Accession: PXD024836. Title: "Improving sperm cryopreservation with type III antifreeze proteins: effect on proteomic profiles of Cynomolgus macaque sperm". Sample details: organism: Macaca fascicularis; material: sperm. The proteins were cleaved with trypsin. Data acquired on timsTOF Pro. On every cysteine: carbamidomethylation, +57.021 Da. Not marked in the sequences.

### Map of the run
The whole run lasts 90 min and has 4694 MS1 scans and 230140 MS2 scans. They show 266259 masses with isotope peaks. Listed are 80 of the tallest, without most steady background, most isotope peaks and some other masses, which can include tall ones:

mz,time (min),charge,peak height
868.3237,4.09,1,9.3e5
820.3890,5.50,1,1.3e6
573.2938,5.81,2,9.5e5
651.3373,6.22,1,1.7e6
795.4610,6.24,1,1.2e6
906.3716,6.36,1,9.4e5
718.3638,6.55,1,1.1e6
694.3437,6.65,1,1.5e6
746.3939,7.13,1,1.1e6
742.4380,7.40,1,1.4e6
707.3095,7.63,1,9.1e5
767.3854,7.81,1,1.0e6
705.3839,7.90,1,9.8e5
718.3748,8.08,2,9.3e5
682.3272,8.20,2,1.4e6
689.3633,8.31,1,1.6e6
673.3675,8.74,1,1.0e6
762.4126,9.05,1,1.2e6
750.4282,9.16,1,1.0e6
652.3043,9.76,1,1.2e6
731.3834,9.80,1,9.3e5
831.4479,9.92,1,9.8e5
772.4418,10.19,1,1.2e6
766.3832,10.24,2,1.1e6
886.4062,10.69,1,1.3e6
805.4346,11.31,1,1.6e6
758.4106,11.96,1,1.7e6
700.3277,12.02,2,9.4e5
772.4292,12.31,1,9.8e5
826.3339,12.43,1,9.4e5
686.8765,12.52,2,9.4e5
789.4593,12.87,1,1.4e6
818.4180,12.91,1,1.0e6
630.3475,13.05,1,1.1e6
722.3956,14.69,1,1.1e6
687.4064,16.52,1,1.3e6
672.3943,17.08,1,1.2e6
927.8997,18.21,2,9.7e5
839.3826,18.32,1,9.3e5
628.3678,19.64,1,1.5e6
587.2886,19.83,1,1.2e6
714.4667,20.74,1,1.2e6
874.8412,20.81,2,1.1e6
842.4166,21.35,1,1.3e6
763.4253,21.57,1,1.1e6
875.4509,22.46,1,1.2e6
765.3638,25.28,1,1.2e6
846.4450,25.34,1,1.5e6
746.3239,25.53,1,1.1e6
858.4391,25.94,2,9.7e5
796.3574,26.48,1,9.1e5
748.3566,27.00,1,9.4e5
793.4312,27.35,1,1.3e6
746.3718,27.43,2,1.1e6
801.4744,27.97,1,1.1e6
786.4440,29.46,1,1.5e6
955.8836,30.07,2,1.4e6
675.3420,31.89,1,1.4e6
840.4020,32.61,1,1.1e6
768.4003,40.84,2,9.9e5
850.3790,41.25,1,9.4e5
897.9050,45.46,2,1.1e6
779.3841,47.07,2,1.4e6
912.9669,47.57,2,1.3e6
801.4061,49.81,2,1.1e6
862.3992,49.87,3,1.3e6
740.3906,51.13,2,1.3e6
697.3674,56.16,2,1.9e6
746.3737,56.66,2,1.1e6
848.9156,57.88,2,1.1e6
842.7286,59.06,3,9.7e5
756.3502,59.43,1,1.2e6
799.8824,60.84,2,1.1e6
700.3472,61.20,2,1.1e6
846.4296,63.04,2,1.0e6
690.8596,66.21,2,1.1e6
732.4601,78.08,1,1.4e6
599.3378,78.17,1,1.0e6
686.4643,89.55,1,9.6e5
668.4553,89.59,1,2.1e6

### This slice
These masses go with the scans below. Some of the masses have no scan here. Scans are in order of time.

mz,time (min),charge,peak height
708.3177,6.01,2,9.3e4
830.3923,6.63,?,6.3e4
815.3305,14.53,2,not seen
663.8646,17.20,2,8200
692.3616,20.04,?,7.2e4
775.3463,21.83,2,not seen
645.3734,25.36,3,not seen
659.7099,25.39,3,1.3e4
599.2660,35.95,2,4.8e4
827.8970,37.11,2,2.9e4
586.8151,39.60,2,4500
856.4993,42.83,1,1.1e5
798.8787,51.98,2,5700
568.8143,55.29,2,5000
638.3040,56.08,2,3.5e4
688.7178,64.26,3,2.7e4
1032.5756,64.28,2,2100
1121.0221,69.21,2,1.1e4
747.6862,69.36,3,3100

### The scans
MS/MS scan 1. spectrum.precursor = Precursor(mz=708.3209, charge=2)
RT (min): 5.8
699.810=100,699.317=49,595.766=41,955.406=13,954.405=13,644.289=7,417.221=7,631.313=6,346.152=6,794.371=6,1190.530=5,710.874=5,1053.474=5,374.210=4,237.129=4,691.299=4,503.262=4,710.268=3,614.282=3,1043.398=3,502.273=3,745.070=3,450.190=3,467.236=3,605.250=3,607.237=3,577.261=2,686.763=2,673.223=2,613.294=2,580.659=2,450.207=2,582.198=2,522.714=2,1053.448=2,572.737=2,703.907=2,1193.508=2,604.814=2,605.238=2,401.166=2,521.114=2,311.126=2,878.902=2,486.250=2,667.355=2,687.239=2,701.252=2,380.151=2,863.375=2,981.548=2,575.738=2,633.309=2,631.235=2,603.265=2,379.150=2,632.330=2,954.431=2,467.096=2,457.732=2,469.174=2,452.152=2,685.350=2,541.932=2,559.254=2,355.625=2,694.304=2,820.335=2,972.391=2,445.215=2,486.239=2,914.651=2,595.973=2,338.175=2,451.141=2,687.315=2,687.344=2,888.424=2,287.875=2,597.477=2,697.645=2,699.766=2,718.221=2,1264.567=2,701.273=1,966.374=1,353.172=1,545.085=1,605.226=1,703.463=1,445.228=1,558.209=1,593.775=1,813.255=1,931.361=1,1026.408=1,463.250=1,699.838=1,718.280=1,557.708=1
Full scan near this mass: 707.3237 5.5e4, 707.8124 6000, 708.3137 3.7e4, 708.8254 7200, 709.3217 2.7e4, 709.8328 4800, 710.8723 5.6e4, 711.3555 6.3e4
Fragment annotation: y3 +AQR 374.210, y4 +Q 502.273, y5 +E 631.313, y6 +Y 794.371, y7 +C 954.405, y8 +V 1053.474, y9 +H 1190.530, y9(2+) 595.766, y10(2+) +P 644.289, y5-H2O 613.294, y5-NH3 614.282, b3-NH3 346.152, b4-NH3 445.215, b5-NH3 605.250, precursor-H2O(2+) 699.317, precursor-NH3(2+) 699.810, y7 13C 955.406
Plausible peptides:
  QPHVCYEQAQR: confident, 99%

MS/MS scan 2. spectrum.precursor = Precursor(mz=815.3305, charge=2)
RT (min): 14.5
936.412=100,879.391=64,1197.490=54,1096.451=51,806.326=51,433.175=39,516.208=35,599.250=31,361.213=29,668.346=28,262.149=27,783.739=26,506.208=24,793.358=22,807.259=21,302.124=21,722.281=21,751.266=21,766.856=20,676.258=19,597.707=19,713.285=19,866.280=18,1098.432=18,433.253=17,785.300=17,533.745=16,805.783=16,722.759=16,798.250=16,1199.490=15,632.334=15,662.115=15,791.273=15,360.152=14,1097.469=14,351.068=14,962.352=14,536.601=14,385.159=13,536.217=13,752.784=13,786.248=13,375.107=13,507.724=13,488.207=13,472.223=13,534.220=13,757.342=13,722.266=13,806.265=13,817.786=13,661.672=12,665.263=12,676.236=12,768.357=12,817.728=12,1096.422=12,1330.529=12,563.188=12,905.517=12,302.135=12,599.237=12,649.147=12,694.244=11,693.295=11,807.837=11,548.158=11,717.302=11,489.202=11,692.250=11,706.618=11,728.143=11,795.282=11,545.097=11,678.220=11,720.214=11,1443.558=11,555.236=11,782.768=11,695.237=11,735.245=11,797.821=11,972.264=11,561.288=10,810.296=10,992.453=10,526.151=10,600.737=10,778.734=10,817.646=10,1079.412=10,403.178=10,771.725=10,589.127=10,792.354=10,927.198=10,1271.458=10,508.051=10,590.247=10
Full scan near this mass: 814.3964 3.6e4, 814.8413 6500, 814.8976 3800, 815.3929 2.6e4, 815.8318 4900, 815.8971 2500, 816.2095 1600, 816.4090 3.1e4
Fragment annotation: y2 +SR 262.149, y3 +V 361.213, y5 +EA 561.288, y6 +A 632.334, y7 +C 792.354, y8 +S 879.391, y9 +G 936.412, y10 +C 1096.451, y11 +T 1197.490, y11(2+) 599.250, y13 +DM 1443.558, y13(2+) 722.281, b3 +SVD 302.135, b4 +M 433.175, b5 +T 534.220, b6 +C 694.244, b7 +G 751.266, y10-NH3 1079.412, y11-H2O(2+) 590.247, y13-H2O(2+) 713.285, b5-H2O 516.208, b6-H2O 676.236, precursor-H2O(2+) 806.326
Plausible peptides:
  SVDMTCGSCAEAVSR: confident, 99%

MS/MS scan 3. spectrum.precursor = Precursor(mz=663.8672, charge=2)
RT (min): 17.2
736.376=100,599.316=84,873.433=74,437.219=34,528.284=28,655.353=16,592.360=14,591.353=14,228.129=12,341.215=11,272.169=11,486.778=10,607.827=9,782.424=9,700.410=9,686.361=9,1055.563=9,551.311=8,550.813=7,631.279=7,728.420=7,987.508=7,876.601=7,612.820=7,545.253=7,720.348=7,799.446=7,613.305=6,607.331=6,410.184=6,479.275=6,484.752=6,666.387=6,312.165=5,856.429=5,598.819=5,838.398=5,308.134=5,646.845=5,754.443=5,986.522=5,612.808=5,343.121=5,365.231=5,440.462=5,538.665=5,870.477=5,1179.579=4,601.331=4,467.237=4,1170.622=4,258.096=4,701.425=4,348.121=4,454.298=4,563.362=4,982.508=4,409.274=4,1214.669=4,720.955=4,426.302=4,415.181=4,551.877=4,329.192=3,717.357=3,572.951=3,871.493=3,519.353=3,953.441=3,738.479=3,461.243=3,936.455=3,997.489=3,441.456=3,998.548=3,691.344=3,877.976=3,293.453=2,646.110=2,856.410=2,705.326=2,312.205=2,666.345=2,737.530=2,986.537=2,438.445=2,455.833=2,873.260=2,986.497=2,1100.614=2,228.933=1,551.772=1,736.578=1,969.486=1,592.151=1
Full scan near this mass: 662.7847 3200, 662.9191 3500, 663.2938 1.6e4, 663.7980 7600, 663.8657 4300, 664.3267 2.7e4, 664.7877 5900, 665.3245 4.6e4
Fragment annotation: y2 +PR 272.169, y3 +G 329.192, y5 +AQ 528.284, y6 +A 599.316, y7 +H 736.376, y8 +H 873.433, y8(2+) 437.219, y9 +I 986.522, y11(2+) +NL 607.331, b2 +LN 228.129, b3 +L 341.215, b4 +I 454.298, b5 +H 591.353, b6 +H 728.420, b7 +A 799.446, b8 +A 870.477, b9 +Q 998.548, b10 +G 1055.563, y3-NH3 312.165, y8-NH3 856.410, y9-NH3 969.486, y11-NH3(2+) 598.819, b7-NH3 782.424, a4 426.302, a5 563.362, precursor-NH3(2+) 655.353
Plausible peptides:
  LNLIHHAAQGPR: confident, 99%

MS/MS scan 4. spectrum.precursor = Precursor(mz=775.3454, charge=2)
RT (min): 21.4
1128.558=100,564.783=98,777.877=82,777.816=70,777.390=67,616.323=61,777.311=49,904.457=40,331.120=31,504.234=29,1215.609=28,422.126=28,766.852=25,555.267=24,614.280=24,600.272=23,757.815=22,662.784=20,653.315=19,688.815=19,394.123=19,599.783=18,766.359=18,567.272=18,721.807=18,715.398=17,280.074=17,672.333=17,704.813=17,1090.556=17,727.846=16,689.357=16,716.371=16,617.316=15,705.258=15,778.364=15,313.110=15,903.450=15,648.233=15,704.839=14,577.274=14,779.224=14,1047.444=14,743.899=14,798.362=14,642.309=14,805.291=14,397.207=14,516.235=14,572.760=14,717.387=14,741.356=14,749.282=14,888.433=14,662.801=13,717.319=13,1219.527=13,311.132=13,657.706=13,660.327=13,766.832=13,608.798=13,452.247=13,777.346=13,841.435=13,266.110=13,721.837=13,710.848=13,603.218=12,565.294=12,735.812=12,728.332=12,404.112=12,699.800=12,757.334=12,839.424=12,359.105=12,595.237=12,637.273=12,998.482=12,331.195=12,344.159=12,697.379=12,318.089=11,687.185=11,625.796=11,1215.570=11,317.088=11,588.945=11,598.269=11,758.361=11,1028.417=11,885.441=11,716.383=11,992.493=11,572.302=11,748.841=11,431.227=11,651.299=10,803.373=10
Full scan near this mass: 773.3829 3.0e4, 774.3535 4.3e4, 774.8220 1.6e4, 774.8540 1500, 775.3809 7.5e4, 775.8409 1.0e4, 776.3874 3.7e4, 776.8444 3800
Fragment annotation: y3 +SPK 331.195, y6 +LDG 616.323, y7 +V 715.398, y9 +GM 903.450, y11 +PQ 1128.558, y11(2+) 564.783, y12 +S 1215.609, b4 422.126, b10 1047.444, y7-H2O 697.379, y9-H2O 885.441, y12-NH3(2+) 599.783, b3-H2O 317.088, b4-H2O 404.112, precursor-NH3(2+) 766.832
Plausible peptides:
  SSCSPQGMVLDGSPK: confident, 99%

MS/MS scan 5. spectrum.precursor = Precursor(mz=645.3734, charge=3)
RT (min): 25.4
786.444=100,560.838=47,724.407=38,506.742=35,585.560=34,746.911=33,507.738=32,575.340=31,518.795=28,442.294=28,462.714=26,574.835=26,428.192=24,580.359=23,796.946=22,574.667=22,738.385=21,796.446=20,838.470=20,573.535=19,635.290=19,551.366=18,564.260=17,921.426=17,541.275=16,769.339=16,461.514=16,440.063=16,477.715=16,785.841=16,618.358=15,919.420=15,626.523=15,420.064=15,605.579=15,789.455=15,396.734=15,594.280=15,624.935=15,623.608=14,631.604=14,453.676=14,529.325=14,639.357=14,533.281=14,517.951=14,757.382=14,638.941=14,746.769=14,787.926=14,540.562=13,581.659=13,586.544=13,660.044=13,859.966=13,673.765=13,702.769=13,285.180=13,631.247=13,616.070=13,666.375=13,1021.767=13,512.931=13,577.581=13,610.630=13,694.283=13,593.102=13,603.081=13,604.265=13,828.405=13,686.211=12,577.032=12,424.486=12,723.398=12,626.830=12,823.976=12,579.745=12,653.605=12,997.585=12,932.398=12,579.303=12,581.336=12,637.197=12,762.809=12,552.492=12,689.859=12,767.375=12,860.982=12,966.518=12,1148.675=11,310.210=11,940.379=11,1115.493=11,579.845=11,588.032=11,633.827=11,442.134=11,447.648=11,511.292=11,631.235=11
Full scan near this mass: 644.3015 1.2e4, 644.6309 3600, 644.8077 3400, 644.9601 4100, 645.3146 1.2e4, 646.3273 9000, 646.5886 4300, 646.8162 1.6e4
Fragment annotation: y5 618.358, y7 +PA 786.444, y14(2+) 746.911, y15(2+) +V 796.446, b4 442.294, b6 +HS 666.375, b11 1148.675, b11(2+) 574.835, y14-NH3(2+) 738.385, y15-NH3(2+) 787.926, b11(2+) 13C 575.340, y15(2+) 13C 796.946
Plausible peptides:
  TLKVHSSGKPIPACVVLK: possible, 60%

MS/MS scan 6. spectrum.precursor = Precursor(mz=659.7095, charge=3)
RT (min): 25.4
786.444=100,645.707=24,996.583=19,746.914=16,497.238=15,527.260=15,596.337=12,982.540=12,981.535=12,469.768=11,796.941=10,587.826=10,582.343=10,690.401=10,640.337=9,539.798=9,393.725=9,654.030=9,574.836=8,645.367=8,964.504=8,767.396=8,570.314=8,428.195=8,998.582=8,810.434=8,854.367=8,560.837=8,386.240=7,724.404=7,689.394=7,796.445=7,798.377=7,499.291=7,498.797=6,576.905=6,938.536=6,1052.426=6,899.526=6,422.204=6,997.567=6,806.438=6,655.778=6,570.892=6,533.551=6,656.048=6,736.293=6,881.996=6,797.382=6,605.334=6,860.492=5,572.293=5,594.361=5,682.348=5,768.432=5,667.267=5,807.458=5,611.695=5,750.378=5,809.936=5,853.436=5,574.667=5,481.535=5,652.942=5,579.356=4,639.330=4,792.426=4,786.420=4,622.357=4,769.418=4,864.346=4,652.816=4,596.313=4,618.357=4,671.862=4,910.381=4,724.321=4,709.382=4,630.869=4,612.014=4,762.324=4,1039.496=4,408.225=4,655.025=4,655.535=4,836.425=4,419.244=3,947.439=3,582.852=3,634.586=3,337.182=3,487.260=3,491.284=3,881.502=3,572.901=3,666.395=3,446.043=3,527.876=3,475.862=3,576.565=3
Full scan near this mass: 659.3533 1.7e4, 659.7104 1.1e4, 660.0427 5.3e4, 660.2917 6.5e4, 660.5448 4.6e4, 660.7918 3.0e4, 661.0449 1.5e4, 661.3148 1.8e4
Fragment annotation: y5 618.357, y6 +A 689.394, y7 +P 786.444, y7(2+) 393.725, y8 +I 899.526, y9 +P 996.583, y9(2+) 498.797, y14(2+) 746.914, y15(2+) +V 796.445, y16(2+) +K[Carbamyl] 881.996, y17(2+) +L 938.536, b3 +TLK[Carbamyl] 386.240, b5 +VH 622.357, b6 +S 709.382, b8 +SG 853.436, b9 +K 981.535, b10(2+) +P 539.798, b11(2+) +I 596.337, b15(2+) 809.936, y7-NH3 769.418, b5-NH3 605.334, b8-NH3 836.425, b9-NH3 964.504, b11-NH3(2+) 587.826, b13-NH3(2+) 671.862, a5 594.361, precursor-NH3(3+) 654.030, PACV internal 428.195, PACVV internal 527.260, PACVVL internal 640.337, y15(2+) 13C 796.941, b15(2+) 13C 810.434, b9 13C 982.540
Plausible peptides:
  TLK[Carbamyl]VHSSGKPIPACVVLK: likely, 75%
  [Carbamyl]-TLKVHSSGKPIPACVVLK: unlikely, 5%

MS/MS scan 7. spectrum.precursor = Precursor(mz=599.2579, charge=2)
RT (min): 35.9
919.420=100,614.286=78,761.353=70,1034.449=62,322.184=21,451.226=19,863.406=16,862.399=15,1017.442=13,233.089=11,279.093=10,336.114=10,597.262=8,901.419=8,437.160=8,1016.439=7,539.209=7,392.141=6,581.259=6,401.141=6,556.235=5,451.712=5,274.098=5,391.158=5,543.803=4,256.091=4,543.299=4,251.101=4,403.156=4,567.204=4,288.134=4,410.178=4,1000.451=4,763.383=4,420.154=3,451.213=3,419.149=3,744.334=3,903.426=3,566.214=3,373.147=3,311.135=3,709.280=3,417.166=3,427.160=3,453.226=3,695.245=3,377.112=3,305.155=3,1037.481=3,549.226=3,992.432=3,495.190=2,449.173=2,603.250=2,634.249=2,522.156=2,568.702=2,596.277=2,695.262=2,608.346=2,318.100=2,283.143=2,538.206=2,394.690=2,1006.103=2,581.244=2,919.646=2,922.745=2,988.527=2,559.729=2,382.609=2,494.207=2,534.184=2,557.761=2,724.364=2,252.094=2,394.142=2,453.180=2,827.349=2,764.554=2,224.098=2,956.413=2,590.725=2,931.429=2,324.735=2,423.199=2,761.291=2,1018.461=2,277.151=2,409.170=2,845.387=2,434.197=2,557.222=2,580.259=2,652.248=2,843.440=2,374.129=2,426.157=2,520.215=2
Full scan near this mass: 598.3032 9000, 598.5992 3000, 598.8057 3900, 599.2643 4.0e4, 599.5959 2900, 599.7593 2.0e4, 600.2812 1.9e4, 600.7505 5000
Fragment annotation: y2 +FR 322.184, y3 +E 451.226, y4 +Y 614.286, y5 +F 761.353, y6 +T 862.399, y7 +G 919.420, y8 +D 1034.449, b2 +YD 279.093, b3 +G 336.114, b4 +T 437.160, y2-NH3 305.155, y3-NH3 434.197, y4-H2O 596.277, y4-NH3 597.262, y5-NH3 744.334, y7-H2O 901.419, y7-H2O(2+) 451.213, y8-H2O 1016.439, b3-H2O 318.100, b4-H2O 419.149, b5-H2O 566.214, a2 251.101, a4 409.170, DGT-H2O internal 256.091, DGT internal 274.098, FY-CO internal 283.143, FY internal 311.135, y6 13C 863.406
Plausible peptides:
  YDGTFYEFR: confident, 99%

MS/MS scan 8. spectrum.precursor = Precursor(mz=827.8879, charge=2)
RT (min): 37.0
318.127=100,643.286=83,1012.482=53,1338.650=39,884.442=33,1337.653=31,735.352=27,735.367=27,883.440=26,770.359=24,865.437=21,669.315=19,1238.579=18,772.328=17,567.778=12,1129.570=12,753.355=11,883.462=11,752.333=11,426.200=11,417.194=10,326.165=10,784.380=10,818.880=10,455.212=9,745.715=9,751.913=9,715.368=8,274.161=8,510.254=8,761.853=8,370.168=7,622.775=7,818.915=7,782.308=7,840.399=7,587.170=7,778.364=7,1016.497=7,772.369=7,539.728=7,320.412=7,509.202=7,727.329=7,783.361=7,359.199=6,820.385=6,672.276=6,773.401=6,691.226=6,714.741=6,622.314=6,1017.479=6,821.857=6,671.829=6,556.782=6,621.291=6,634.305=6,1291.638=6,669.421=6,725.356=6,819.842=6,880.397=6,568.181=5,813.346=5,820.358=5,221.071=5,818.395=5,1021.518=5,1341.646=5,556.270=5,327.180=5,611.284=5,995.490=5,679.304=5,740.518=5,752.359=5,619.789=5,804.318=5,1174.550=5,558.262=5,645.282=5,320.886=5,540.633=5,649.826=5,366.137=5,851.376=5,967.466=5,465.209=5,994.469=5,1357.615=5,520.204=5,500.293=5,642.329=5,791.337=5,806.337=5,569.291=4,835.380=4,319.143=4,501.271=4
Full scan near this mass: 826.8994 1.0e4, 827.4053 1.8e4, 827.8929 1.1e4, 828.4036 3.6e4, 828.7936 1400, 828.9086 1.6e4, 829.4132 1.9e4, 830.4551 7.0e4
Fragment annotation: y2 +SD 221.071, y3 +P 318.127, y4 +V 417.194, y6 +PE 643.286, y7 +E 772.328, b6 669.315, b7 +T 770.359, b8 +I 883.440, b9 +E 1012.482, b11 +PE 1238.579, b11(2+) 619.789, b12 +V 1337.653, b7-H2O 752.359, b8-H2O 865.437, b9-H2O 994.469, precursor-H2O(2+) 818.880, EPEV internal 455.212, PEVPS internal 510.254, b12 13C 1338.650
Plausible peptides:
  HTSTELTIEPEVPSD: probable, 90%

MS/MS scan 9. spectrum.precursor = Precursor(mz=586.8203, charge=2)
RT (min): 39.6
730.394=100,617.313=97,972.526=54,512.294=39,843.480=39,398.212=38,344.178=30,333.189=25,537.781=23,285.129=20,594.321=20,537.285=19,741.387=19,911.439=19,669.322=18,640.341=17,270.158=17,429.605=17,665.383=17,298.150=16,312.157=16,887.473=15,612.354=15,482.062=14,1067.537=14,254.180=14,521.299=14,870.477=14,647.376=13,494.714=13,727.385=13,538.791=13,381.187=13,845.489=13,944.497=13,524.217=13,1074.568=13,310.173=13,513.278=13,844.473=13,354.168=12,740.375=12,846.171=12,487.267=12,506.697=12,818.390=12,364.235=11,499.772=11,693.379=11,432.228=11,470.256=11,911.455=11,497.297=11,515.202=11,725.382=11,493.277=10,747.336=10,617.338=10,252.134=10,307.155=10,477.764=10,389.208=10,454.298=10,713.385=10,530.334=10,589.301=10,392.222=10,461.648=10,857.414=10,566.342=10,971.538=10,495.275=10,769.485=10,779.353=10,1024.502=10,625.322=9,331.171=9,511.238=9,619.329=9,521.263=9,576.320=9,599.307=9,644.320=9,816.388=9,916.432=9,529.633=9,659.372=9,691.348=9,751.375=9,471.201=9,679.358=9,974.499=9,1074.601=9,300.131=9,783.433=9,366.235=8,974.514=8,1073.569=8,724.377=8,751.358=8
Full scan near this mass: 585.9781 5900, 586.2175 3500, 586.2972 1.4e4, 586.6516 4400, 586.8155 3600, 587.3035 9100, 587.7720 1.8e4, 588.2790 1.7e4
Fragment annotation: y2 +WK 333.189, y4 +HF 617.313, y5 +I 730.394, y6 +I 843.480, y7 +E 972.526, y8 +T 1073.569, y8(2+) 537.285, b6 693.379, y4-H2O 599.307, y7-H2O(2+) 477.764, b3-H2O 312.157, TEI internal 344.178, IHF internal 398.212
Plausible peptides:
  VTEIIHFWK: confident, 99%

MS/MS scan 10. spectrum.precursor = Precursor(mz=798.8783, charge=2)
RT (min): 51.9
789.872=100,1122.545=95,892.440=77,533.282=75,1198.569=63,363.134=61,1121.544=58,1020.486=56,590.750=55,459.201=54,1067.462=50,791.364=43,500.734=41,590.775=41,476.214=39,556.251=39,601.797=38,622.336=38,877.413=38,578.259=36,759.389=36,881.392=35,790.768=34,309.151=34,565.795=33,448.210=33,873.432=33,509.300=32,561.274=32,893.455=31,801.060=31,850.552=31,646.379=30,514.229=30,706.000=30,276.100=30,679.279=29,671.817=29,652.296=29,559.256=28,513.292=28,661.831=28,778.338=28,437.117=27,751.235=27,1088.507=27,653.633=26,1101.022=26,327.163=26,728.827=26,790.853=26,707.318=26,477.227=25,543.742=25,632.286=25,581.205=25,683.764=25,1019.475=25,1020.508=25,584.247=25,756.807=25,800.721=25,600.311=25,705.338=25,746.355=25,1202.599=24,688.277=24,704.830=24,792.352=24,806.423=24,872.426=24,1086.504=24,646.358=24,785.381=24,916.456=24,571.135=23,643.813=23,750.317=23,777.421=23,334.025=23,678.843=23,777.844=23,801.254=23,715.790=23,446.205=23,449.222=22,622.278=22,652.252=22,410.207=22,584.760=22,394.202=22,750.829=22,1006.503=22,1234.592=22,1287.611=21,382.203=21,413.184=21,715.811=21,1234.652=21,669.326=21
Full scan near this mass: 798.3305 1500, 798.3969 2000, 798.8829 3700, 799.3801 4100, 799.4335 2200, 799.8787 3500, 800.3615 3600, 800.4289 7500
Fragment annotation: y6 646.379, y7 +M 777.421, y8 +D 892.440, y9 +Q 1020.508, y10 +T 1121.544, y10(2+) 561.274, y11 +L 1234.652, b3 +SGM 276.100, b4 +S 363.134, b5 +L 476.214, y14-H2O(2+) 746.355, b6-H2O 559.256, precursor-H2O(2+) 789.872
Plausible peptides:
  SGMSLTQDMLSGELK: confident, 99%

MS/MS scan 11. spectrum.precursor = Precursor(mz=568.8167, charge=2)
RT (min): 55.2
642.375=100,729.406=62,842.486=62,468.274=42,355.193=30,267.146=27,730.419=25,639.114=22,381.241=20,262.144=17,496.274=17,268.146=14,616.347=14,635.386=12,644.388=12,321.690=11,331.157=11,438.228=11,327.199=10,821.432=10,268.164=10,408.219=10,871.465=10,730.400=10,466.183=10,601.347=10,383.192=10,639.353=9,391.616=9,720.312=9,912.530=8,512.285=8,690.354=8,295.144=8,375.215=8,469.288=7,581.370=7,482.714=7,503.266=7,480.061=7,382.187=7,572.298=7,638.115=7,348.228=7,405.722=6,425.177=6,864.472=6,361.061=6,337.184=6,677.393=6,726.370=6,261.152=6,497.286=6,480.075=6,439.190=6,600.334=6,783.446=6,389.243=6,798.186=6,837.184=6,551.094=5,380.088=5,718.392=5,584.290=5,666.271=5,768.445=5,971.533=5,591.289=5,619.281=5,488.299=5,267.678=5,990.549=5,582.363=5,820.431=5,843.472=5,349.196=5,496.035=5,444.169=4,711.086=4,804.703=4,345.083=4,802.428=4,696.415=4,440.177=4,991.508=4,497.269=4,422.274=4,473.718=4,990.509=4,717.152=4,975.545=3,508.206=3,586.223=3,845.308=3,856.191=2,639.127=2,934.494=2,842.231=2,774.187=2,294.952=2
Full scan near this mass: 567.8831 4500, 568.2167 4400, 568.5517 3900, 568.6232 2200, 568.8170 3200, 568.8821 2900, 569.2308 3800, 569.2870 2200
Fragment annotation: y2 +DK 262.144, y3 +I 375.215, y4 +L 488.299, y6 +PG 642.375, y6(2+) 321.690, y7 +S 729.406, y8 +L 842.486, b2 +FF 295.144, b3 +L 408.219, b9 990.549, y9-H2O 971.533, a2 267.146, PGL internal 268.164, LSPG internal 355.193, PGLID internal 496.274
Plausible peptides:
  FFLSPGLIDK: confident, 98%

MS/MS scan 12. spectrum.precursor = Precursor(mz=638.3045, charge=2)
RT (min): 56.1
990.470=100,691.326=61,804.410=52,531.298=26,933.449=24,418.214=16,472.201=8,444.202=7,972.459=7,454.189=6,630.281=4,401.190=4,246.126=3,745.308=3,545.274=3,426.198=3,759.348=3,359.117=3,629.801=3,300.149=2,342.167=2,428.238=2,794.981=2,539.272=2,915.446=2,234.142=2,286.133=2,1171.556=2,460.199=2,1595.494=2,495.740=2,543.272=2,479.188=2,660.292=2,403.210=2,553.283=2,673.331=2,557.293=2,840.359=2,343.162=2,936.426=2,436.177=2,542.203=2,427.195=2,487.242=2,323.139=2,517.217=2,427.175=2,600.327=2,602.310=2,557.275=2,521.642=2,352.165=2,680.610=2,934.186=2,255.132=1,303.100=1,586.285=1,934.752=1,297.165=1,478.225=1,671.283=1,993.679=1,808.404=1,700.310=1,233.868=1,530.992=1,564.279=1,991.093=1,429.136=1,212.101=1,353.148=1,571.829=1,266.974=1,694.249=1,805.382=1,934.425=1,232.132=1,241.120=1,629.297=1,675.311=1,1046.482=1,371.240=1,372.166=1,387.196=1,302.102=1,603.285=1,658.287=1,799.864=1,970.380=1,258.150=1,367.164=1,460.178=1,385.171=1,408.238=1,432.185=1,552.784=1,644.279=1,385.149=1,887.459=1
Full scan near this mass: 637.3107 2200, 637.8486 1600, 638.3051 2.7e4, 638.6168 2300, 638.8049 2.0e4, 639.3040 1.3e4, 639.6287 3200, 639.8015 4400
Fragment annotation: y3 +WGR 418.214, y4 +L 531.298, y5 +C 691.326, y6 +I 804.410, y7 +E 933.449, y8 +G 990.470, y8(2+) 495.740, b3 +DGI 286.133, b5 +GE 472.201, b7 +IC 745.308, y3-NH3 401.190, y7-H2O 915.446, y8-H2O 972.459, y9-H2O(2+) 543.272, b5-H2O 454.189, a5 444.202, precursor-H2O(2+) 629.297, GEIC internal 460.178, CLW internal 460.199, CLWG internal 517.217
Plausible peptides:
  DGIGEICLWGR: confident, 99%

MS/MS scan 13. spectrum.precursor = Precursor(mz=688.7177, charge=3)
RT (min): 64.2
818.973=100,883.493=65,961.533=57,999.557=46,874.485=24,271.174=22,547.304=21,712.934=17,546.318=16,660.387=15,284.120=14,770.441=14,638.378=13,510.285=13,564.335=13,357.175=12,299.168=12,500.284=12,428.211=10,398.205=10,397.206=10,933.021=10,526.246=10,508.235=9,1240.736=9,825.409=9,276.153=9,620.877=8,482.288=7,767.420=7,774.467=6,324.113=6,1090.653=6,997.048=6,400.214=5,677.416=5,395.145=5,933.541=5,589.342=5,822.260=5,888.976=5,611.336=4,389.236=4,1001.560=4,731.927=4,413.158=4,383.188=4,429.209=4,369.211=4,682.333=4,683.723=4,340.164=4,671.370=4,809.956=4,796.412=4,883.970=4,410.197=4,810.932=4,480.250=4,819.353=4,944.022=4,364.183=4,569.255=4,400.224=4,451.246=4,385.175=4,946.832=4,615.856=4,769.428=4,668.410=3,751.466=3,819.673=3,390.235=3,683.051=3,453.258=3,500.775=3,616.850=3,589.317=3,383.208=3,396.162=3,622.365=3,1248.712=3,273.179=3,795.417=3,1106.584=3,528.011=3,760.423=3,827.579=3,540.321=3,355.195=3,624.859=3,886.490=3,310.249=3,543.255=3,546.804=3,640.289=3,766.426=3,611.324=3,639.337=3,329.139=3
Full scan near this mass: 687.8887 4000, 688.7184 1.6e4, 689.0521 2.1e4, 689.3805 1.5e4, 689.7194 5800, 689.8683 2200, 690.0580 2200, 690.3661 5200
Fragment annotation: y2 +EK 276.153, y3 +I 389.236, y5 +SA 547.304, y6 +L 660.387, y9 +PEL 999.557, y9(2+) 500.284, y10(2+) +K 564.335, y11 +L 1240.736, y11(2+) 620.877, y12(2+) +I 677.416, y13(2+) +A 712.934, y14(2+) +D 770.441, y15(2+) +P 818.973, y16(2+) +E 883.493, y17(2+) +V 933.021, y18(2+) +G 961.533, y19(2+) +A 997.048, b4 299.168, b5 +E 428.211, b7 +PD 640.289, y12-H2O(2+) 668.410, y15-H2O(2+) 809.956, y16-H2O(2+) 874.485, b5-H2O 410.197, b18-NH3(2+) 886.490, a4 271.174, a5 400.214, precursor-NH3(3+) 683.051, PDA internal 284.120, KPE internal 355.195, AGVE internal 357.175, GVEP internal 383.188, PDAI internal 397.206, PDAIL internal 510.285, PELLSA internal 611.336, PDAILK internal 638.378
Plausible peptides:
  AAGVEPDAILKPELLSAIEK: confident, 99%

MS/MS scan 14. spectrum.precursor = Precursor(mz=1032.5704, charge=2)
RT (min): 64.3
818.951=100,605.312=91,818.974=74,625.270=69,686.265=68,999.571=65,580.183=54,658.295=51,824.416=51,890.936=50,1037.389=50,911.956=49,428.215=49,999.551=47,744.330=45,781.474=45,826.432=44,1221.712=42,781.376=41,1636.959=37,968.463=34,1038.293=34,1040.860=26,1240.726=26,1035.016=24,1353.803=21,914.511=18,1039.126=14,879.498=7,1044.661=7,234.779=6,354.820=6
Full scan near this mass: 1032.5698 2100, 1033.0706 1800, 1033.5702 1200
The same neutral mass as scan 13, in a different charge state and at about the same time. The peaks in common include scan 13's b5, y9 and y15(2+).
Fragment annotation: y9 999.571, y15 1636.959, y15(2+) 818.974, b5 428.215, b9 824.416
Plausible peptides:
  AAGVEPDAILKPELLSAIEK: possible, 60%

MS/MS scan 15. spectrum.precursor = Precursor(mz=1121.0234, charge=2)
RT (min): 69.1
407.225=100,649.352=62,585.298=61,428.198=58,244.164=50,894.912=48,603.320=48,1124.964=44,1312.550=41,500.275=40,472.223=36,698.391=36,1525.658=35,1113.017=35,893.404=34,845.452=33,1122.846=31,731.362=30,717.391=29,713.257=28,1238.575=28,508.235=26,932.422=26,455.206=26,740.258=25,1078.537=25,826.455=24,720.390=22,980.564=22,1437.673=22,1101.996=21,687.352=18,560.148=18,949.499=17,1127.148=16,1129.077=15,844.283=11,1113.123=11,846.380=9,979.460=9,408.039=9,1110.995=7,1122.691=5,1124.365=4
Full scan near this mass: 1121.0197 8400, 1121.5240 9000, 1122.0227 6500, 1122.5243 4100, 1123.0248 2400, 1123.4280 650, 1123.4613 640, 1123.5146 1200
Fragment annotation: y2 +PK 244.164, y3 +Y 407.225, y5 +EL 649.352, y6 +A 720.390, y12 1525.658, y14(2+) +FL 893.404, b6-H2O 585.298, b7-H2O 698.391
Plausible peptides:
  LGDGLFLQCCEEVAELYPK: probable, 90%

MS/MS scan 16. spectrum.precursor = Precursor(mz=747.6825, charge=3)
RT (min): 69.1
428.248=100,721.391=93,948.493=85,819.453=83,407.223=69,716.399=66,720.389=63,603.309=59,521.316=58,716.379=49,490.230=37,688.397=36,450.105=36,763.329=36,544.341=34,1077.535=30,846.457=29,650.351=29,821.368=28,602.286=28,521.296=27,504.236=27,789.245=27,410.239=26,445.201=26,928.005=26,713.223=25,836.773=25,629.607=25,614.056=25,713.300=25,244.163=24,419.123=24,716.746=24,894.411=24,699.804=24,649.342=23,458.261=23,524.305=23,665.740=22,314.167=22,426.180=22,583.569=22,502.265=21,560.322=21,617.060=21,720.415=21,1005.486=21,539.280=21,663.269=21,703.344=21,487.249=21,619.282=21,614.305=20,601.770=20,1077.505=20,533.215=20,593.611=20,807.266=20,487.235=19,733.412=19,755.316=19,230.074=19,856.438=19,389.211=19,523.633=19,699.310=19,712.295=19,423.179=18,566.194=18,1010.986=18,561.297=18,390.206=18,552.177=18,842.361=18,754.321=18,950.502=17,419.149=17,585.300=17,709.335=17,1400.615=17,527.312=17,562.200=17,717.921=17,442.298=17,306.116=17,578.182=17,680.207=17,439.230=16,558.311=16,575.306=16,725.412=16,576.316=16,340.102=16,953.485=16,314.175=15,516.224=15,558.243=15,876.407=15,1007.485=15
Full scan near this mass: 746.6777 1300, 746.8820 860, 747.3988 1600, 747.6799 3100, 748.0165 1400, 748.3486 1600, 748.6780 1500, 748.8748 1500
The same neutral mass as scan 15, at another charge and at about the same time. Recurring here: scan 15's y2, y3, y5 and y6.
Fragment annotation: y2 +PK 244.163, y3 +Y 407.223, y5 +EL 649.342, y6 +A 720.389, y7 +V 819.453, y7(2+) 410.239, y8 +E 948.493, y9 +E 1077.535, y9(2+) 539.280, y10(2+) +C 619.282, y11(2+) +C 699.310, y12(2+) +Q 763.329, b6 603.309, b7 +L 716.399, y3-H2O 389.211, y3-NH3 390.206, y12-H2O(2+) 754.321, b6-H2O 585.300, a7 688.397, GDG internal 230.074, AEL internal 314.167, CCE internal 450.105
Plausible peptides:
  LGDGLFLQCCEEVAELYPK: confident, 98%

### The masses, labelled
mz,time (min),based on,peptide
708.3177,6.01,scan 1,QPHVCYEQAQR
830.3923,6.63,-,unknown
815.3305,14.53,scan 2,SVDMTCGSCAEAVSR
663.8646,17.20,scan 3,LNLIHHAAQGPR
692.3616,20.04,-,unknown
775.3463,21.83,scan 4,SSCSPQGMVLDGSPK
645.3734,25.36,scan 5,TLKVHSSGKPIPACVVLK (uncertain)
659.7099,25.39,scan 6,TLK[Carbamyl]VHSSGKPIPACVVLK (site uncertain)
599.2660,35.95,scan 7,YDGTFYEFR
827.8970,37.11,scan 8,HTSTELTIEPEVPSD
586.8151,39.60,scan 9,VTEIIHFWK
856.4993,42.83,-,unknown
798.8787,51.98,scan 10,SGMSLTQDMLSGELK
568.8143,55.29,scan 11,FFLSPGLIDK
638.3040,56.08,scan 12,DGIGEICLWGR
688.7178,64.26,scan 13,AAGVEPDAILKPELLSAIEK
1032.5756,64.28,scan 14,AAGVEPDAILKPELLSAIEK (uncertain)
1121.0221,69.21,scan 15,LGDGLFLQCCEEVAELYPK
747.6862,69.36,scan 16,LGDGLFLQCCEEVAELYPK